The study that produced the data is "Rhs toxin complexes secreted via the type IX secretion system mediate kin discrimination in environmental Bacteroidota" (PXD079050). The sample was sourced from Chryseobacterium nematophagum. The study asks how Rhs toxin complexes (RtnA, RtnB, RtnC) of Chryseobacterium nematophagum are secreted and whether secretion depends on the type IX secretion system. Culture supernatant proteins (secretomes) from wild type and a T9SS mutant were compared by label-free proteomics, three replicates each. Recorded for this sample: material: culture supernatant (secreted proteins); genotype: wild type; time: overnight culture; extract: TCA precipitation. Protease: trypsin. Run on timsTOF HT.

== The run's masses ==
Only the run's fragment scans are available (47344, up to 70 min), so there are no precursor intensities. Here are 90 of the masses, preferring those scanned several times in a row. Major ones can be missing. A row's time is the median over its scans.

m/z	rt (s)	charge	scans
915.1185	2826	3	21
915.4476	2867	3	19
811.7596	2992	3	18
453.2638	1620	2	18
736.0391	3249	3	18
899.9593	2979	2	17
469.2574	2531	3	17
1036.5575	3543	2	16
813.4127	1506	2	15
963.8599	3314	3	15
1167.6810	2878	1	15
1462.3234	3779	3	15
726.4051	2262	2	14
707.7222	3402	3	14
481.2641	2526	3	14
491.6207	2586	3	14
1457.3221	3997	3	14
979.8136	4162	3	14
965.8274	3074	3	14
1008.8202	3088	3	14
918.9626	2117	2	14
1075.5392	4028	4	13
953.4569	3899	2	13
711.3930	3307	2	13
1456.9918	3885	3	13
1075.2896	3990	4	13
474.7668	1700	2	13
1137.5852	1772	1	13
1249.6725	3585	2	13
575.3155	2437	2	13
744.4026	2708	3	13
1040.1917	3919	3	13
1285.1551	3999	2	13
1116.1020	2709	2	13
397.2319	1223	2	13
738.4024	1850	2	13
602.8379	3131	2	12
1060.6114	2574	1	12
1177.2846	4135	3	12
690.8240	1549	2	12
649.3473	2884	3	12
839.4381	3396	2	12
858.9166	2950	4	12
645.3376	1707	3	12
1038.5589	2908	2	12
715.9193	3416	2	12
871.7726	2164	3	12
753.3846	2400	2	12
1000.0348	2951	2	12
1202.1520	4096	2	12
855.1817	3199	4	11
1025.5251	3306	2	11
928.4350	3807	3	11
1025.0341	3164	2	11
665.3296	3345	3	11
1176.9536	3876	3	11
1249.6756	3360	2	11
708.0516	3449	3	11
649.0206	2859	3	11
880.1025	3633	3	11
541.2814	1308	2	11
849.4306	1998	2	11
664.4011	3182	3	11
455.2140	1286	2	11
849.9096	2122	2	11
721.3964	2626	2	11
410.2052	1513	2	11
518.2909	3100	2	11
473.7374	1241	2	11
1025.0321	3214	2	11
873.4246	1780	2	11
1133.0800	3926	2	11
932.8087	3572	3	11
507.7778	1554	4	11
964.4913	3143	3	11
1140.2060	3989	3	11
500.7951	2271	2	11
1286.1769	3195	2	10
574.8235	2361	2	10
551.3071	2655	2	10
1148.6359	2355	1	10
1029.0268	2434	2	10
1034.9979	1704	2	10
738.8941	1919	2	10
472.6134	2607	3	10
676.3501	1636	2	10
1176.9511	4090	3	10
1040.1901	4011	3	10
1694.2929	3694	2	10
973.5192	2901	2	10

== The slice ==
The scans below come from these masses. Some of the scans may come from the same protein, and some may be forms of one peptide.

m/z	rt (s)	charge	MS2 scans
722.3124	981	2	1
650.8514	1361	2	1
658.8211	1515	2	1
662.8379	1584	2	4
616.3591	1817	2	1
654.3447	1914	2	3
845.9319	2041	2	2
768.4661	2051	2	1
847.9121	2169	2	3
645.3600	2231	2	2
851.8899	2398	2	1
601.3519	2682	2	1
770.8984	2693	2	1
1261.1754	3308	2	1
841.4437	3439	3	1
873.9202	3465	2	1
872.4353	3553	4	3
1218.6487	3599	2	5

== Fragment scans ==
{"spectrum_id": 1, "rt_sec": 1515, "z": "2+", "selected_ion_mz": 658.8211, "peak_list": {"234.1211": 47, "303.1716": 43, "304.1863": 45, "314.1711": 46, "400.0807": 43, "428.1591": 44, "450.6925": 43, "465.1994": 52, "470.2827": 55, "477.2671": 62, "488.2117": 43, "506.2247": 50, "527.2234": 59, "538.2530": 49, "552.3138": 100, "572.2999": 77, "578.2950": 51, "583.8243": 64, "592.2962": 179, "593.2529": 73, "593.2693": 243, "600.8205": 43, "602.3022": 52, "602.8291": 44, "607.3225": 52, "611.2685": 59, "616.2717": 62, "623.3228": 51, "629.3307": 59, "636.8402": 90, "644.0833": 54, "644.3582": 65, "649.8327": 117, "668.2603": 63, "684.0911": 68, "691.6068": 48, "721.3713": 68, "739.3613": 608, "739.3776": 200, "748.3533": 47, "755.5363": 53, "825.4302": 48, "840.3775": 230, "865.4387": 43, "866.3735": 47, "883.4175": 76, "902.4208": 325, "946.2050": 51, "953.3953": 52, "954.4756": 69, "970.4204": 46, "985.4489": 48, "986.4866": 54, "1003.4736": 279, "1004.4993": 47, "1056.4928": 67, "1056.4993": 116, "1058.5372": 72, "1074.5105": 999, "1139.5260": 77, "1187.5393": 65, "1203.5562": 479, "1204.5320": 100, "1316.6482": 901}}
Matched peaks: 314.1711 b3+, 465.1994 internal EATY, 477.2671 y4+, 506.2247 internal FDKD, 592.2962 y5+, 593.2693 y10-H2O++, 739.3613 y6+, 840.3775 b7+, 902.4208 y7+, 1003.4736 y8+, 1056.4993 y9-H2O+, 1074.5105 y9+, 1203.5562 y10+
Suggested sequence: IEATYFDKDSK (confidence 99%)
From: SusC/RagA family TonB-linked outer membrane protein (D1632_13015, A0A3M7L928)

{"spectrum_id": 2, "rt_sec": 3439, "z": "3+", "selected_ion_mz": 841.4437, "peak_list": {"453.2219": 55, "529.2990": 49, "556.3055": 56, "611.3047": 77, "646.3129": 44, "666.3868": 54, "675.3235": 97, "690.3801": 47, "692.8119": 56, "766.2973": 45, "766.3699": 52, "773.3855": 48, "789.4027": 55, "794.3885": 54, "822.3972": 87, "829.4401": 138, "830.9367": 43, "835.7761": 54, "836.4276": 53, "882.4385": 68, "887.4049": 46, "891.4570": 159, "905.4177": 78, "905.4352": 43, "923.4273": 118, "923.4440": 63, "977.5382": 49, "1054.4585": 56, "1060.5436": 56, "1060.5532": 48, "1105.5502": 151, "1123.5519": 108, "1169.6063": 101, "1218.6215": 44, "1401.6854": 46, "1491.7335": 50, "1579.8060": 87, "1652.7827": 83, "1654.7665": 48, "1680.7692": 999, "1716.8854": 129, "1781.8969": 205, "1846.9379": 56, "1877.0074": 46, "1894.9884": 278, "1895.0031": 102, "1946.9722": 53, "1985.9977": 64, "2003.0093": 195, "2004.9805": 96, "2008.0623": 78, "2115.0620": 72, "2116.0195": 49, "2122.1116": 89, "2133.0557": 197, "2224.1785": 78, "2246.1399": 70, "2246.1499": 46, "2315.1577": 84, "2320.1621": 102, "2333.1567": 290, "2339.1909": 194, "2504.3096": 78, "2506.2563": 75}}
Matched peaks: 611.3047 b6-NH3+, 835.7761 precursor-NH3+++, 882.4385 y7+, 891.4570 y15++, 1169.6063 y20++, 1579.8060 y13+, 1781.8969 y15+, 1894.9884 y16+, 2003.0093 b18-H2O+, 2008.0623 y17+, 2122.1116 y18+, 2320.1621 y20-H2O+
Suggested sequence: AIDTNLLTTLQ(deam)DLNIEHNQVQK (confidence 55%); or AIDTNLLTTLQDLN(deam)IEHNQVQK (confidence 25%); or other (confidence 20%)
Too few site-determining ions to place the modification firmly.
From: Leucine-rich repeat domain-containing protein (D1632_07175, A0A3M7LBI9), if the peptide is right

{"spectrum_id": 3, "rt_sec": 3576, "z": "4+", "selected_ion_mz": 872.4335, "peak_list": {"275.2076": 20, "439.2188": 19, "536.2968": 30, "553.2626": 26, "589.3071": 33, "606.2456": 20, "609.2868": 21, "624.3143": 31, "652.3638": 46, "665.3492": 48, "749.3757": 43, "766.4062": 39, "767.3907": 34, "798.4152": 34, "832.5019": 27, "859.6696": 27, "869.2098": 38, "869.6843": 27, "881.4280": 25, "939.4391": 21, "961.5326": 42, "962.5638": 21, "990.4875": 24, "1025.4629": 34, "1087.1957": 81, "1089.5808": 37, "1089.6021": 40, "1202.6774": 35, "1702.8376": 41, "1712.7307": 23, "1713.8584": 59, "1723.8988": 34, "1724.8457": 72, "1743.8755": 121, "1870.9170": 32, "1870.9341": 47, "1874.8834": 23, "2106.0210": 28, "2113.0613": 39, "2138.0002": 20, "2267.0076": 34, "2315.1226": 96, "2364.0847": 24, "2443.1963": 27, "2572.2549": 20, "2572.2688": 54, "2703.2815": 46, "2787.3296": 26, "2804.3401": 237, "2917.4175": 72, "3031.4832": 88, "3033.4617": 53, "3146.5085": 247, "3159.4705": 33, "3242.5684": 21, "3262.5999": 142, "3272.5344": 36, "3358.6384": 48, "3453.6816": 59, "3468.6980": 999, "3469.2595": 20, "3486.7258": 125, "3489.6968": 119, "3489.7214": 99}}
Matched peaks: 275.2076 y2+, 439.2188 b4-NH3+, 536.2968 y9-H2O++, 553.2626 b5-NH3+, 624.3143 y15+++, 652.3638 y11++, 665.3492 b6-H2O+, 766.4062 b7-H2O+, 767.3907 b7-NH3+, 798.4152 y13++, 832.5019 y7+, 961.5326 y8+, 1087.1957 y27+++, 1089.6021 y9+, 1202.6774 y10+, 1723.8988 y14+, 1870.9341 y15+, 1874.8834 b16-NH3+, 2113.0613 y17+, 2267.0076 b19-H2O+, 2315.1226 y19+, 2443.1963 y20+, 2572.2549 y21+, 2703.2815 y22+, 2787.3296 y23-NH3+, 2804.3401 y23+, 2917.4175 y24+, 3031.4832 y25+, 3146.5085 y26+, 3242.5684 y27-NH3+, 3358.6384 y28+, 3486.7258 precursor+
Suggested sequence: QVLDNLTMEKSDLEM(ox)QYETLQEELMALKK (confidence 98%)
From: Keratin, type I cytoskeletal 9 (KRT9, P35527, Homo sapiens) (or a close relative), a common contaminant

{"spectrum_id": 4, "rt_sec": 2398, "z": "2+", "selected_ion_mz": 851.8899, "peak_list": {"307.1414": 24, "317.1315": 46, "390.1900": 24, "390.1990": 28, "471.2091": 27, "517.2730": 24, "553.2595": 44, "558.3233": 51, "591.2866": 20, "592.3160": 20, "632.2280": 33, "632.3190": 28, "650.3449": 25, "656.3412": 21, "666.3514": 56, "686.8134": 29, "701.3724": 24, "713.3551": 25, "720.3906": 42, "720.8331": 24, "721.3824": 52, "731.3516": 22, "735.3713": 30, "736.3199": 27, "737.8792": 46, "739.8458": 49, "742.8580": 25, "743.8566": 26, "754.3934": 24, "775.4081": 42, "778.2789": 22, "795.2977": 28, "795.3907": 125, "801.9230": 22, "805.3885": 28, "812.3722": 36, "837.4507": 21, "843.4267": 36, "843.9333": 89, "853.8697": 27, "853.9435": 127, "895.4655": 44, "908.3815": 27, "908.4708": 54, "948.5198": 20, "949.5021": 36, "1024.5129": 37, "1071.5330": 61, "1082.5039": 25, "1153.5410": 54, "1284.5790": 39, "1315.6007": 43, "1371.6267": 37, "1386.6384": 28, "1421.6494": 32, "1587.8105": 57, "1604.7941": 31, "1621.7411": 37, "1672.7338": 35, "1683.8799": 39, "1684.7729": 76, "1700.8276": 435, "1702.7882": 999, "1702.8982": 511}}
Matched peaks: 317.1315 b3+, 390.1990 y3+, 553.2595 y4+, 632.2280 b6+, 666.3514 y5+, 778.2789 b7-NH3+, 795.2977 b7+, 795.3907 y6+, 908.3815 b8+, 908.4708 y7+, 1071.5330 y8+, 1315.6007 y10+, 1386.6384 y11+
Suggested sequence: MANADQ(deam)YIELYNEK (confidence 85%); or other (confidence 15%)
From: SusC/RagA family TonB-linked outer membrane protein (D1632_13015, A0A3M7L928)

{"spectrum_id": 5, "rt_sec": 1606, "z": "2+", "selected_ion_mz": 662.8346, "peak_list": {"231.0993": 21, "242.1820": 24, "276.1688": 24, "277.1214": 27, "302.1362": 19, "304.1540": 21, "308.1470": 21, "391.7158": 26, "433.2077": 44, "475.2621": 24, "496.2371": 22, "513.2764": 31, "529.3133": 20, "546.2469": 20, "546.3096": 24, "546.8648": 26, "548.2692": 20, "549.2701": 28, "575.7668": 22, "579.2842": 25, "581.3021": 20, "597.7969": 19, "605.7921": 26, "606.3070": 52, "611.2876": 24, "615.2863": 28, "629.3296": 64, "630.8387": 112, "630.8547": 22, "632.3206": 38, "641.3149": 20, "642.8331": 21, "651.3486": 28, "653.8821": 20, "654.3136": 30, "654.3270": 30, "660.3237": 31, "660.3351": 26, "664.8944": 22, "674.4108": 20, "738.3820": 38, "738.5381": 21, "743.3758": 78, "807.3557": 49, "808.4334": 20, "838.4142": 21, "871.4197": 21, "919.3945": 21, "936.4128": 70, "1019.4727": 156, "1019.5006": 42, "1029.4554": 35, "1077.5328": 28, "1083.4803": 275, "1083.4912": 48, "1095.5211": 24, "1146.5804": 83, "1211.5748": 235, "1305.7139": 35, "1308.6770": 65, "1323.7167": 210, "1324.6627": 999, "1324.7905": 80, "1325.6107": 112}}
Matched peaks: 242.1820 b2+, 513.2764 y4-H2O+, 575.7668 b9++, 630.8387 precursor-CH4SO++, 654.3136 precursor-NH3++, 660.3351 y5+, 807.3557 y6+, 919.3945 y7-NH3+, 936.4128 y7+, 1083.4803 y8+, 1211.5748 y9+, 1324.6627 precursor+
Suggested sequence: IKFEM(ox)EQ(deam)NLR (confidence 85%); or IKFEM(ox)EQN(deam)LR (confidence 10%)
Too few site-determining ions to place the modification firmly.
From: Keratin, type I cytoskeletal 9 (KRT9, P35527, Homo sapiens) (or a close relative), a common contaminant

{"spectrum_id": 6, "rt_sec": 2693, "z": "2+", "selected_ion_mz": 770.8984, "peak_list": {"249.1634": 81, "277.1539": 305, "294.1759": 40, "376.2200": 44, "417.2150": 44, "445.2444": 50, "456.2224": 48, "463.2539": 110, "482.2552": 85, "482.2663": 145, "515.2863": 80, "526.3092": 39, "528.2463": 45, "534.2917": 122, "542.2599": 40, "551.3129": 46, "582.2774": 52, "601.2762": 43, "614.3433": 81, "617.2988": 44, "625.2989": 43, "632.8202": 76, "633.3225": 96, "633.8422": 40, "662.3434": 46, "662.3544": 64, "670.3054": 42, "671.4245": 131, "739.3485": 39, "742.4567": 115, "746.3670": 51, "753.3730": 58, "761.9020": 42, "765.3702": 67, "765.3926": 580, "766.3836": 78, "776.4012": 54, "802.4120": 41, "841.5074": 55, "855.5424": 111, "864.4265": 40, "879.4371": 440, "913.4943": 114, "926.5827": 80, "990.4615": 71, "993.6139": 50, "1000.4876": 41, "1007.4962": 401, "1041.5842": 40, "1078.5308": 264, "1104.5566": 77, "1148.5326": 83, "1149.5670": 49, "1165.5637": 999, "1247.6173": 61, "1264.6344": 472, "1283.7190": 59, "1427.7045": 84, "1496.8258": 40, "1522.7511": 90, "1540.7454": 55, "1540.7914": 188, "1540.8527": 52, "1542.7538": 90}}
Matched peaks: 249.1634 a2+, 277.1539 b2+, 294.1759 y2+, 376.2200 b3+, 445.2444 b4-H2O+, 463.2539 b4+, 482.2663 y4+, 534.2917 b5+, 632.8202 y11++, 633.3225 y11++ isotope, 662.3544 b6+, 761.9020 precursor-H2O++, 765.3926 y6+, 776.4012 b7+, 879.4371 y7+, 990.4615 y8-NH3+, 1007.4962 y8+, 1078.5308 y9+, 1148.5326 y10-NH3+, 1165.5637 y10+, 1247.6173 b11+, 1264.6344 y11+, 1427.7045 y12+
Suggested sequence: LYVSAQNPWTSFK (confidence 99%)
From: SusC/RagA family TonB-linked outer membrane protein (D1632_13015, A0A3M7L928)

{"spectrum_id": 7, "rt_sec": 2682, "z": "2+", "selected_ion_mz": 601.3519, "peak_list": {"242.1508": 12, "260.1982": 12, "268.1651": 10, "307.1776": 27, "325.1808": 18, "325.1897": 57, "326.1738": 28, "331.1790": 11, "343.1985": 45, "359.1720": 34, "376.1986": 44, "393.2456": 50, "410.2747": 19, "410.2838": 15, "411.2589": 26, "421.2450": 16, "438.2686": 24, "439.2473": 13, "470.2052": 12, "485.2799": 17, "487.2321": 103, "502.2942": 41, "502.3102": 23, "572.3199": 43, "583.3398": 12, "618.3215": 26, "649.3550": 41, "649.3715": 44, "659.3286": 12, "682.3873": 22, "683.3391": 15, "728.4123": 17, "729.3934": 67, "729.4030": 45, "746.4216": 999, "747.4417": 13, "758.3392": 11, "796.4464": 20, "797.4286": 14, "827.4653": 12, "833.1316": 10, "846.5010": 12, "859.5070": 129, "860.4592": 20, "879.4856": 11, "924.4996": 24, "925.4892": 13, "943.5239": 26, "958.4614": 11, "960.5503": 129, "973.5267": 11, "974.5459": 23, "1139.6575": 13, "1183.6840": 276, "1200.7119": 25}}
Matched peaks: 242.1508 b2+, 260.1982 y2+, 325.1897 y5++, 326.1738 b3-NH3+, 343.1985 b3+, 359.1720 internal PFN, 438.2686 b4-H2O+, 487.2321 internal PFNQ, 649.3715 y5+, 729.3934 y6-NH3+, 746.4216 y6+, 797.4286 b7-NH3+, 859.5070 y7+, 924.4996 b8-H2O+, 925.4892 b8-NH3+, 943.5239 y8-NH3+, 960.5503 y8+
Suggested sequence: QLTIPFNQLK (confidence 99%)
From: Leucine-rich repeat domain-containing protein (D1632_07175, A0A3M7LBI9)

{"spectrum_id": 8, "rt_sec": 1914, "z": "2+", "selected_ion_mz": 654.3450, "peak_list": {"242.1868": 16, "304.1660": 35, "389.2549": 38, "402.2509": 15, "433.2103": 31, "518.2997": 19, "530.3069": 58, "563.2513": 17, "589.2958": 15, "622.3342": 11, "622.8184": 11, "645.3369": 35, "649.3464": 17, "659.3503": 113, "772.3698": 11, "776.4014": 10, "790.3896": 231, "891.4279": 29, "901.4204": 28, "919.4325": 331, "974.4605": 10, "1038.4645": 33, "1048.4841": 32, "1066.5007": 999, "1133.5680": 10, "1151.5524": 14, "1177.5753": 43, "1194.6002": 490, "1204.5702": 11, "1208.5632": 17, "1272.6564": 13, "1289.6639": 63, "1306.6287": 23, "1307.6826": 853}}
Against scan 5, this peptide measures about 16.98 Da lighter. Shared peaks include scan 5's b2+. Shifted by that mass: scan 5's y6+ to 790.3896, y7+ to 919.4325, y8+ to 1066.5007, y9+ to 1194.6002.
Matched peaks: 242.1868 b2+, 389.2549 b3+, 402.2509 y3+, 518.2997 b4+, 530.3069 y4+, 589.2958 y9-NH3++, 645.3369 precursor-H2O++, 649.3464 b5+, 659.3503 y5+, 790.3896 y6+, 901.4204 y7-H2O+, 919.4325 y7+, 1048.4841 y8-H2O+, 1066.5007 y8+, 1133.5680 b9+, 1177.5753 y9-NH3+, 1194.6002 y9+, 1307.6826 precursor+
Suggested sequence: IKFEMEQNLR (confidence 99%)
From: Keratin, type I cytoskeletal 9 (KRT9, P35527, Homo sapiens) (or a close relative), a common contaminant

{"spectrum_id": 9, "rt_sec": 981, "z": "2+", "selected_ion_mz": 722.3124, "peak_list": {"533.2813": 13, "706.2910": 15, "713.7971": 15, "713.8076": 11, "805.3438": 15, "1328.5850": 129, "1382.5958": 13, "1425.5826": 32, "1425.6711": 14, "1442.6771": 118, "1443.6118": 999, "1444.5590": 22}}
Matched peaks: 533.2813 y4+, 713.7971 precursor-NH3++, 805.3438 y7-NH3+, 1328.5850 y12+, 1443.6118 precursor+
Suggested sequence: DGASQYSSDDRSR (confidence 60%); or other (confidence 40%)
From: SusC/RagA family TonB-linked outer membrane protein (D1632_13015, A0A3M7L928), if the peptide is right

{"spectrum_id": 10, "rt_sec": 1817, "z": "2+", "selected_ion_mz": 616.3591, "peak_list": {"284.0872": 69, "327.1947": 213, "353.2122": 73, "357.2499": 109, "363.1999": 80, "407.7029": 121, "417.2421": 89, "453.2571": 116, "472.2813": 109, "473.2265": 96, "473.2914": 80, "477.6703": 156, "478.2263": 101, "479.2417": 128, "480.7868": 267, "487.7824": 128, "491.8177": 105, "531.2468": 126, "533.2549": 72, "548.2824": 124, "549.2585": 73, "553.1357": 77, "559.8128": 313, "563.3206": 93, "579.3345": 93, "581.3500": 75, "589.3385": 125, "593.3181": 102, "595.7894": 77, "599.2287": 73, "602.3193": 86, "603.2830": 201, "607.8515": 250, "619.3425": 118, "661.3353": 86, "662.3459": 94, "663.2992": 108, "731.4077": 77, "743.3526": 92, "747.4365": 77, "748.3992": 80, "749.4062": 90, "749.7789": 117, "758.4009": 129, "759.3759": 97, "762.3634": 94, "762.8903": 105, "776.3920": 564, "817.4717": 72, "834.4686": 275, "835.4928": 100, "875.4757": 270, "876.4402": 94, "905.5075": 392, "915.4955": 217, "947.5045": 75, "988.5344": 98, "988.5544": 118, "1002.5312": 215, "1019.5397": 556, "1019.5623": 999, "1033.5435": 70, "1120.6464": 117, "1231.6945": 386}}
Matched peaks: 357.2499 y3+, 363.1999 internal SFK, 453.2571 y8++, 472.2813 y4+, 478.2263 internal SFKD, 559.8128 y10++, 607.8515 precursor-NH3++, 747.4365 y6+, 834.4686 y7+, 875.4757 b8+, 905.5075 y8+, 988.5544 b9+, 1002.5312 y9-NH3+, 1019.5623 y9+
Suggested sequence: IVNASFKDLPK (confidence 99%)
From: Leucine-rich repeat domain-containing protein (D1632_07175, A0A3M7LBI9)

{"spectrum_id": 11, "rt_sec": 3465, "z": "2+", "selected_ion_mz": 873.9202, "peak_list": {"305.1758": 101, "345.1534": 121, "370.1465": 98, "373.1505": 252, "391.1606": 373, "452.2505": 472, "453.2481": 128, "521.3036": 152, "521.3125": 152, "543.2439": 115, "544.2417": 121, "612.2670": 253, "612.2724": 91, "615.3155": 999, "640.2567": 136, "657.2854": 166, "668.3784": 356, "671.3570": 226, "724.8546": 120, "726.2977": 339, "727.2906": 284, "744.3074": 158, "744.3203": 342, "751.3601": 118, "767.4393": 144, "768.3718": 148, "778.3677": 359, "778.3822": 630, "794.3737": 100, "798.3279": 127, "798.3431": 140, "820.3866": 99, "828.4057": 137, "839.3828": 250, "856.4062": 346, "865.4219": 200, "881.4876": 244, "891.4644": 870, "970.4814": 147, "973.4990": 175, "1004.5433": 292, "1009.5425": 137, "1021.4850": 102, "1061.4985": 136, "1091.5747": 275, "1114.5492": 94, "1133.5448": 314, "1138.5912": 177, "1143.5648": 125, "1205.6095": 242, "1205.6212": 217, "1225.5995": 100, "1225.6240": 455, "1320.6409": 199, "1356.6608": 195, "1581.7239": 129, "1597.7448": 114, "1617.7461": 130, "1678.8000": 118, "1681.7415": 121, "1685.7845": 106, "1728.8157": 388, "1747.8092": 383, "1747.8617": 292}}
Matched peaks: 373.1505 b3-H2O+, 391.1606 b3+, 521.3125 y4+, 668.3784 y5+, 767.4393 y6+, 881.4876 y7+, 1009.5425 y8+, 1138.5912 y9+, 1225.6240 y10+, 1356.6608 y11+, 1617.7461 y13+
Suggested sequence: ENFMSEQNVFNFLK (confidence 99%)
From: SusC/RagA family TonB-linked outer membrane protein (D1632_13015, A0A3M7L928)

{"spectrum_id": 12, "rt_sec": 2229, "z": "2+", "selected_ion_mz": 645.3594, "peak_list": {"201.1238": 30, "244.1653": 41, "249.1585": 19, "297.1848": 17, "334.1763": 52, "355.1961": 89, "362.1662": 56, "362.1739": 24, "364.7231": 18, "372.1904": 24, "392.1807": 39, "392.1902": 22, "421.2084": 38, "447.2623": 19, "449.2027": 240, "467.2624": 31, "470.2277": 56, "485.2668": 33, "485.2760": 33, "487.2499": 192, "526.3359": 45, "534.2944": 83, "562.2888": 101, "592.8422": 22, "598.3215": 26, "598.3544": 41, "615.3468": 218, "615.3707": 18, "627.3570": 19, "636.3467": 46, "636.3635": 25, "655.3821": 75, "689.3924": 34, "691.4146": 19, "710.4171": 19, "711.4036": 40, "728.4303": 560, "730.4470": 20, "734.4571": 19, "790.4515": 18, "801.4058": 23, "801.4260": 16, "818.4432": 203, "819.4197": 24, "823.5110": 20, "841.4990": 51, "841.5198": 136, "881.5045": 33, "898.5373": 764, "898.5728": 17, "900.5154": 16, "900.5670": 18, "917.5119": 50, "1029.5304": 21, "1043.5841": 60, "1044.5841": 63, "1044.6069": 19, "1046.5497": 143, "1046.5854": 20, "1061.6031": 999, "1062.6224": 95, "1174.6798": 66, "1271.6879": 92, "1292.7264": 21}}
Matched peaks: 201.1238 a2+, 334.1763 internal YGI, 364.7231 y6++, 392.1807 b3+, 421.2084 a4+, 449.2027 b4+, 534.2944 a5+, 562.2888 b5+, 636.3467 precursor-H2O++, 710.4171 y6-H2O+, 711.4036 y6-NH3+, 728.4303 y6+, 801.4058 b7-H2O+, 819.4197 b7+, 823.5110 y7-H2O+, 841.5198 y7+, 881.5045 y8-NH3+, 898.5373 y8+, 1043.5841 y9-H2O+, 1044.5841 y9-NH3+, 1061.6031 y9+
Suggested sequence: LDYGIKEIPNK (confidence 75%); or other (confidence 25%)

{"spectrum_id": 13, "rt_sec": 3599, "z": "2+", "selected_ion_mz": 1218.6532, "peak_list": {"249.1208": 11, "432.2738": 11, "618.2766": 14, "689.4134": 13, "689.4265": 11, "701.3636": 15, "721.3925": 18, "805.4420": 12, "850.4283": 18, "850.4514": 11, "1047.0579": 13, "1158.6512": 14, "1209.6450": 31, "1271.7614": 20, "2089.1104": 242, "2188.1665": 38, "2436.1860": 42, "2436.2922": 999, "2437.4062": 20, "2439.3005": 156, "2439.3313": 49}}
Matched peaks: 249.1208 b2+, 432.2738 y4+, 618.2766 internal PYLED, 689.4134 y6+, 721.3925 b6+, 850.4283 b7+, 1158.6512 y10+, 1209.6450 precursor-H2O++, 1271.7614 y11+, 2089.1104 y18+, 2188.1665 y19+
Suggested sequence: TFVPYLEDAEIQEIVKETALK (confidence 90%)
From: Hypoxanthine phosphoribosyltransferase (D1631_14705, A0A3M7LBB7)

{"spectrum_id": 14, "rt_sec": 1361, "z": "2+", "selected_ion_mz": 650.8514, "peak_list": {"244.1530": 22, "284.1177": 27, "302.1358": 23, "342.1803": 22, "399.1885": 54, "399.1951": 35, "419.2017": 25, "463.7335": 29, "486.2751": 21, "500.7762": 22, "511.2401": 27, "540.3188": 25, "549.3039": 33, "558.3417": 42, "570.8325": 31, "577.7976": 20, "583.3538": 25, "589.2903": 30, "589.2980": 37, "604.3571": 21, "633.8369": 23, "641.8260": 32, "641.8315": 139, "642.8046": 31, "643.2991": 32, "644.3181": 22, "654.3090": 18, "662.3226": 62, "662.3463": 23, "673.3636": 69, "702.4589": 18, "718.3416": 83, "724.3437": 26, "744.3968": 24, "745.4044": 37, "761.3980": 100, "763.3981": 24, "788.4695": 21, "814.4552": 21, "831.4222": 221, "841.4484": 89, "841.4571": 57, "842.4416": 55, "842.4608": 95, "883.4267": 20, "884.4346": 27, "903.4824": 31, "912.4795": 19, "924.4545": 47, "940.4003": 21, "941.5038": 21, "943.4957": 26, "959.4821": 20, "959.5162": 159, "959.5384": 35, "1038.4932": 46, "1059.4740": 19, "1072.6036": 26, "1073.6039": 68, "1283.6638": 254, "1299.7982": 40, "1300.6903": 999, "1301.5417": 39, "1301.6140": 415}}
Matched peaks: 342.1803 b3+, 583.3538 b5+, 589.2903 y5+, 641.8315 precursor-H2O++, 718.3416 y6+, 831.4222 y7+, 841.4484 b7+, 941.5038 y8-H2O+, 959.5162 y8+, 1072.6036 y9+, 1300.6903 precursor+
Suggested sequence: NNIKLEEGVER (confidence 99%)
From: Uncharacterized protein (D1631_11620, A0A3M7THR8)

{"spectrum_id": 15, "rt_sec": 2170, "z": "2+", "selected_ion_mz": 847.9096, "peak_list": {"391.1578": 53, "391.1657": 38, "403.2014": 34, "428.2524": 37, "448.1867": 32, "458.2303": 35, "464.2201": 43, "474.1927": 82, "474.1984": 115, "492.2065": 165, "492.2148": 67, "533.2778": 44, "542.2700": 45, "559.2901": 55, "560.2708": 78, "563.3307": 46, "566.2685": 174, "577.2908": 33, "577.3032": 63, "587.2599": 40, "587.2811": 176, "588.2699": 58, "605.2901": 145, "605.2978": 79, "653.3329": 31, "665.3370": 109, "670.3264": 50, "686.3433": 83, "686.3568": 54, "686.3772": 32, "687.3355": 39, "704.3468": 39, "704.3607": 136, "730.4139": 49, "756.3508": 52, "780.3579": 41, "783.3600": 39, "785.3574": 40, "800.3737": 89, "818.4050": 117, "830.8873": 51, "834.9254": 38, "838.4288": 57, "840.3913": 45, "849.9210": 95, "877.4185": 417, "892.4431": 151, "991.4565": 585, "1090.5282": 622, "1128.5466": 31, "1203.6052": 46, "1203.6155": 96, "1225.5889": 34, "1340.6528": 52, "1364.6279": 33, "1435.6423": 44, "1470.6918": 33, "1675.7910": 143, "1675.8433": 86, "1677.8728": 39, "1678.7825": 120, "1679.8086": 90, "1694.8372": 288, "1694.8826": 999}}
Matched peaks: 391.1578 b3+, 403.2014 y3+, 428.2524 internal NTIV, 474.1984 b4-H2O+, 492.2065 b4+, 566.2685 y4+, 587.2811 b5-H2O+, 588.2699 b5-NH3+, 605.2901 b5+, 665.3370 y5+, 686.3568 b6-H2O+, 687.3355 b6-NH3+, 704.3607 b6+, 780.3579 y6+, 818.4050 b7+, 877.4185 y7+, 991.4565 y8+, 1090.5282 y9+, 1203.6155 y10+
Suggested sequence: FENTIVNPDVYNNR (confidence 99%)
From: Uncharacterized protein (D1632_12210, A0A3M7L6M1)

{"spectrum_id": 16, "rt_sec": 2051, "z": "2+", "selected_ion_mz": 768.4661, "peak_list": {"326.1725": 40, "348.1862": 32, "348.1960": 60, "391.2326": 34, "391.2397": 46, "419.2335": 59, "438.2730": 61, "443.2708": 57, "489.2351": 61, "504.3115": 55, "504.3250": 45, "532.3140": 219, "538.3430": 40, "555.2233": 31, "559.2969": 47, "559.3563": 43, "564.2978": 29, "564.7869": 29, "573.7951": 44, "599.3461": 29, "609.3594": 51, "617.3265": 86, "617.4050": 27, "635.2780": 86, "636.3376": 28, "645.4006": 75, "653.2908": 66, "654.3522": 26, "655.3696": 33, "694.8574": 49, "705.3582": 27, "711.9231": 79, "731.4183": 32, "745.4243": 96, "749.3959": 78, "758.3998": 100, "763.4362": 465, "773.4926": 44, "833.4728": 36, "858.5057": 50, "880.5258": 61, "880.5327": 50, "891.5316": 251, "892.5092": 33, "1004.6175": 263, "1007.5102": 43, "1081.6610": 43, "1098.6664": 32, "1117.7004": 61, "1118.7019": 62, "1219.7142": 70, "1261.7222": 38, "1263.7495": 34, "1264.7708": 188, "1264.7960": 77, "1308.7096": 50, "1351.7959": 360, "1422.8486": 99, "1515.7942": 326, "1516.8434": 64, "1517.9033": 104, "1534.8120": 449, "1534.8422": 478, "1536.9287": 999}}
Matched peaks: 326.1725 internal PEV, 391.2326 a4+, 419.2335 b4+, 438.2730 y3+, 489.2351 internal PEVY, 532.3140 b5+, 559.3563 y9++, 617.3265 internal PEVYK, 617.4050 a6+, 645.4006 b6+, 711.9231 y12++, 745.4243 y6-H2O+, 763.4362 y6+, 773.4926 b7+, 891.5316 y7+, 1004.6175 y8+, 1098.6664 b10+, 1117.7004 y9+, 1118.7019 y9+ isotope, 1261.7222 b11+, 1264.7708 y10+, 1351.7959 y11+, 1422.8486 y12+
Suggested sequence: LASFLLKPEVYKK (confidence 99%)
From: Hypoxanthine phosphoribosyltransferase (D1631_14705, A0A3M7LBB7)

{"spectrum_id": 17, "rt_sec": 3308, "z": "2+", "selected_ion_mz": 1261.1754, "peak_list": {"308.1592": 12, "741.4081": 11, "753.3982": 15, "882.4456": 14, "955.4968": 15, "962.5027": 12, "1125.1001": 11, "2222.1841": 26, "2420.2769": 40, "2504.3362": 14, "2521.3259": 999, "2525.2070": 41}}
Matched peaks: 741.4081 b7+, 753.3982 y6+, 882.4456 y7+, 2222.1841 y19+, 2521.3259 precursor+
Suggested sequence: AIDTNLLTTLQDLNIEHNQVQK (confidence 60%); or other (confidence 40%)
From: Leucine-rich repeat domain-containing protein (D1632_07175, A0A3M7LBI9), if the peptide is right

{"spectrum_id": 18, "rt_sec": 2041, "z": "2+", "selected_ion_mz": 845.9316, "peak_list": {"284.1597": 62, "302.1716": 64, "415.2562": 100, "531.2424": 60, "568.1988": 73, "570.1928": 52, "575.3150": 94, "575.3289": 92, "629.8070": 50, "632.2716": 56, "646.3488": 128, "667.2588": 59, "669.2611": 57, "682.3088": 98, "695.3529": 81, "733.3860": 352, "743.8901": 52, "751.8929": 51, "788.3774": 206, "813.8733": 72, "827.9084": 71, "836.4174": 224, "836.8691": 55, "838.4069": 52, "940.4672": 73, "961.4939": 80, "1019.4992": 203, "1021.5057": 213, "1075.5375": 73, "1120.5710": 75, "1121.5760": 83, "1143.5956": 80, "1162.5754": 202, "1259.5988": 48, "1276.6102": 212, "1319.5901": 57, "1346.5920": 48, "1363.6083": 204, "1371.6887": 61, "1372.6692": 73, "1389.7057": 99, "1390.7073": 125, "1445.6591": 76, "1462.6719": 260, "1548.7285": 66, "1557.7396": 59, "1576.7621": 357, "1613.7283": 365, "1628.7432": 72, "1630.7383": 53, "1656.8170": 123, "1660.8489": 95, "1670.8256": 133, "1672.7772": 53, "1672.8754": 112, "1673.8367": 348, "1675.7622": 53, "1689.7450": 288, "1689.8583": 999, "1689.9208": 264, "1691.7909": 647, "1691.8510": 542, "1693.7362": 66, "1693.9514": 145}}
Matched peaks: 284.1597 b3-H2O+, 302.1716 b3+, 415.2562 b4+, 575.3150 y6+, 629.8070 y13-H2O++, 646.3488 y7+, 695.3529 y14++, 733.3860 y8+, 751.8929 y15++, 940.4672 b9-H2O+, 961.4939 y10+, 1075.5375 y11+, 1162.5754 y12+, 1259.5988 y13-NH3+, 1276.6102 y13+, 1371.6887 y14-H2O+, 1372.6692 y14-NH3+, 1389.7057 y14+, 1390.7073 y14+ isotope
Suggested sequence: TSIINSNDISASGNLGK (confidence 99%)
From: SusC/RagA family TonB-linked outer membrane protein (D1632_13015, A0A3M7L928)

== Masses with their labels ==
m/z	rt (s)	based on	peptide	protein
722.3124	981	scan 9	DGASQYSSDDRSR (uncertain)	SusC/RagA family TonB-linked outer membrane protein (A0A3M7L928), if the peptide is right
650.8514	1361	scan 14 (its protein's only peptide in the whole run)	NNIKLEEGVER	Uncharacterized protein (A0A3M7THR8) (rests on one peptide)
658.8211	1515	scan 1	IEATYFDKDSK	SusC/RagA family TonB-linked outer membrane protein (A0A3M7L928)
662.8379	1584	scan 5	IKFEM(ox)EQ(deam)NLR (site uncertain)	KRT9 of Homo sapiens (or a close relative), a contaminant
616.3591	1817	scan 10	IVNASFKDLPK	Leucine-rich repeat domain-containing protein (A0A3M7LBI9)
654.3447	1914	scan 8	IKFEMEQNLR	KRT9 of Homo sapiens (or a close relative), a contaminant
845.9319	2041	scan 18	TSIINSNDISASGNLGK	SusC/RagA family TonB-linked outer membrane protein (A0A3M7L928)
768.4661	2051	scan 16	LASFLLKPEVYKK	Hypoxanthine phosphoribosyltransferase (A0A3M7LBB7)
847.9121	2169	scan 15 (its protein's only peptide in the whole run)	FENTIVNPDVYNNR	Uncharacterized protein (A0A3M7L6M1) (rests on one peptide)
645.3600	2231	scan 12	LDYGIKEIPNK (uncertain)	-
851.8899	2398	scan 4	MANADQ(deam)YIELYNEK	SusC/RagA family TonB-linked outer membrane protein (A0A3M7L928)
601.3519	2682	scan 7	QLTIPFNQLK	Leucine-rich repeat domain-containing protein (A0A3M7LBI9)
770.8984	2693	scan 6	LYVSAQNPWTSFK	SusC/RagA family TonB-linked outer membrane protein (A0A3M7L928)
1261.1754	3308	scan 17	AIDTNLLTTLQDLNIEHNQVQK (uncertain)	Leucine-rich repeat domain-containing protein (A0A3M7LBI9), if the peptide is right
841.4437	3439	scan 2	AIDTNLLTTLQ(deam)DLNIEHNQVQK (uncertain)	Leucine-rich repeat domain-containing protein (A0A3M7LBI9), if the peptide is right
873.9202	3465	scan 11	ENFMSEQNVFNFLK	SusC/RagA family TonB-linked outer membrane protein (A0A3M7L928)
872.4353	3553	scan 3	QVLDNLTMEKSDLEM(ox)QYETLQEELMALKK	KRT9 of Homo sapiens (or a close relative), a contaminant
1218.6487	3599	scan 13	TFVPYLEDAEIQEIVKETALK	Hypoxanthine phosphoribosyltransferase (A0A3M7LBB7)

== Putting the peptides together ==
- Scans 1, 4, 6, 11 and 18: 5 peptides of SusC/RagA family TonB-linked outer membrane protein (D1632_13015, A0A3M7L928). These scans cover residues 185-198, 229-245, 542-555, 626-636 and 892-904 of its 941 residues. Scan 9 may belong here too.
- Scans 3, 5 and 8: 2 peptides of Keratin, type I cytoskeletal 9 (KRT9, P35527, Homo sapiens), a common contaminant. These scans cover residues 241-250 and 262-290 of its 623 residues.
- Scans 7 and 10: 2 peptides of Leucine-rich repeat domain-containing protein (D1632_07175, A0A3M7LBI9). These scans cover residues 129-139 and 142-151 of its 213 residues. Scans 2 and 17 may belong here too.
- Scans 13 and 16: 2 peptides of Hypoxanthine phosphoribosyltransferase (D1631_14705, A0A3M7LBB7). These scans cover residues 10-30 and 129-141 of its 184 residues.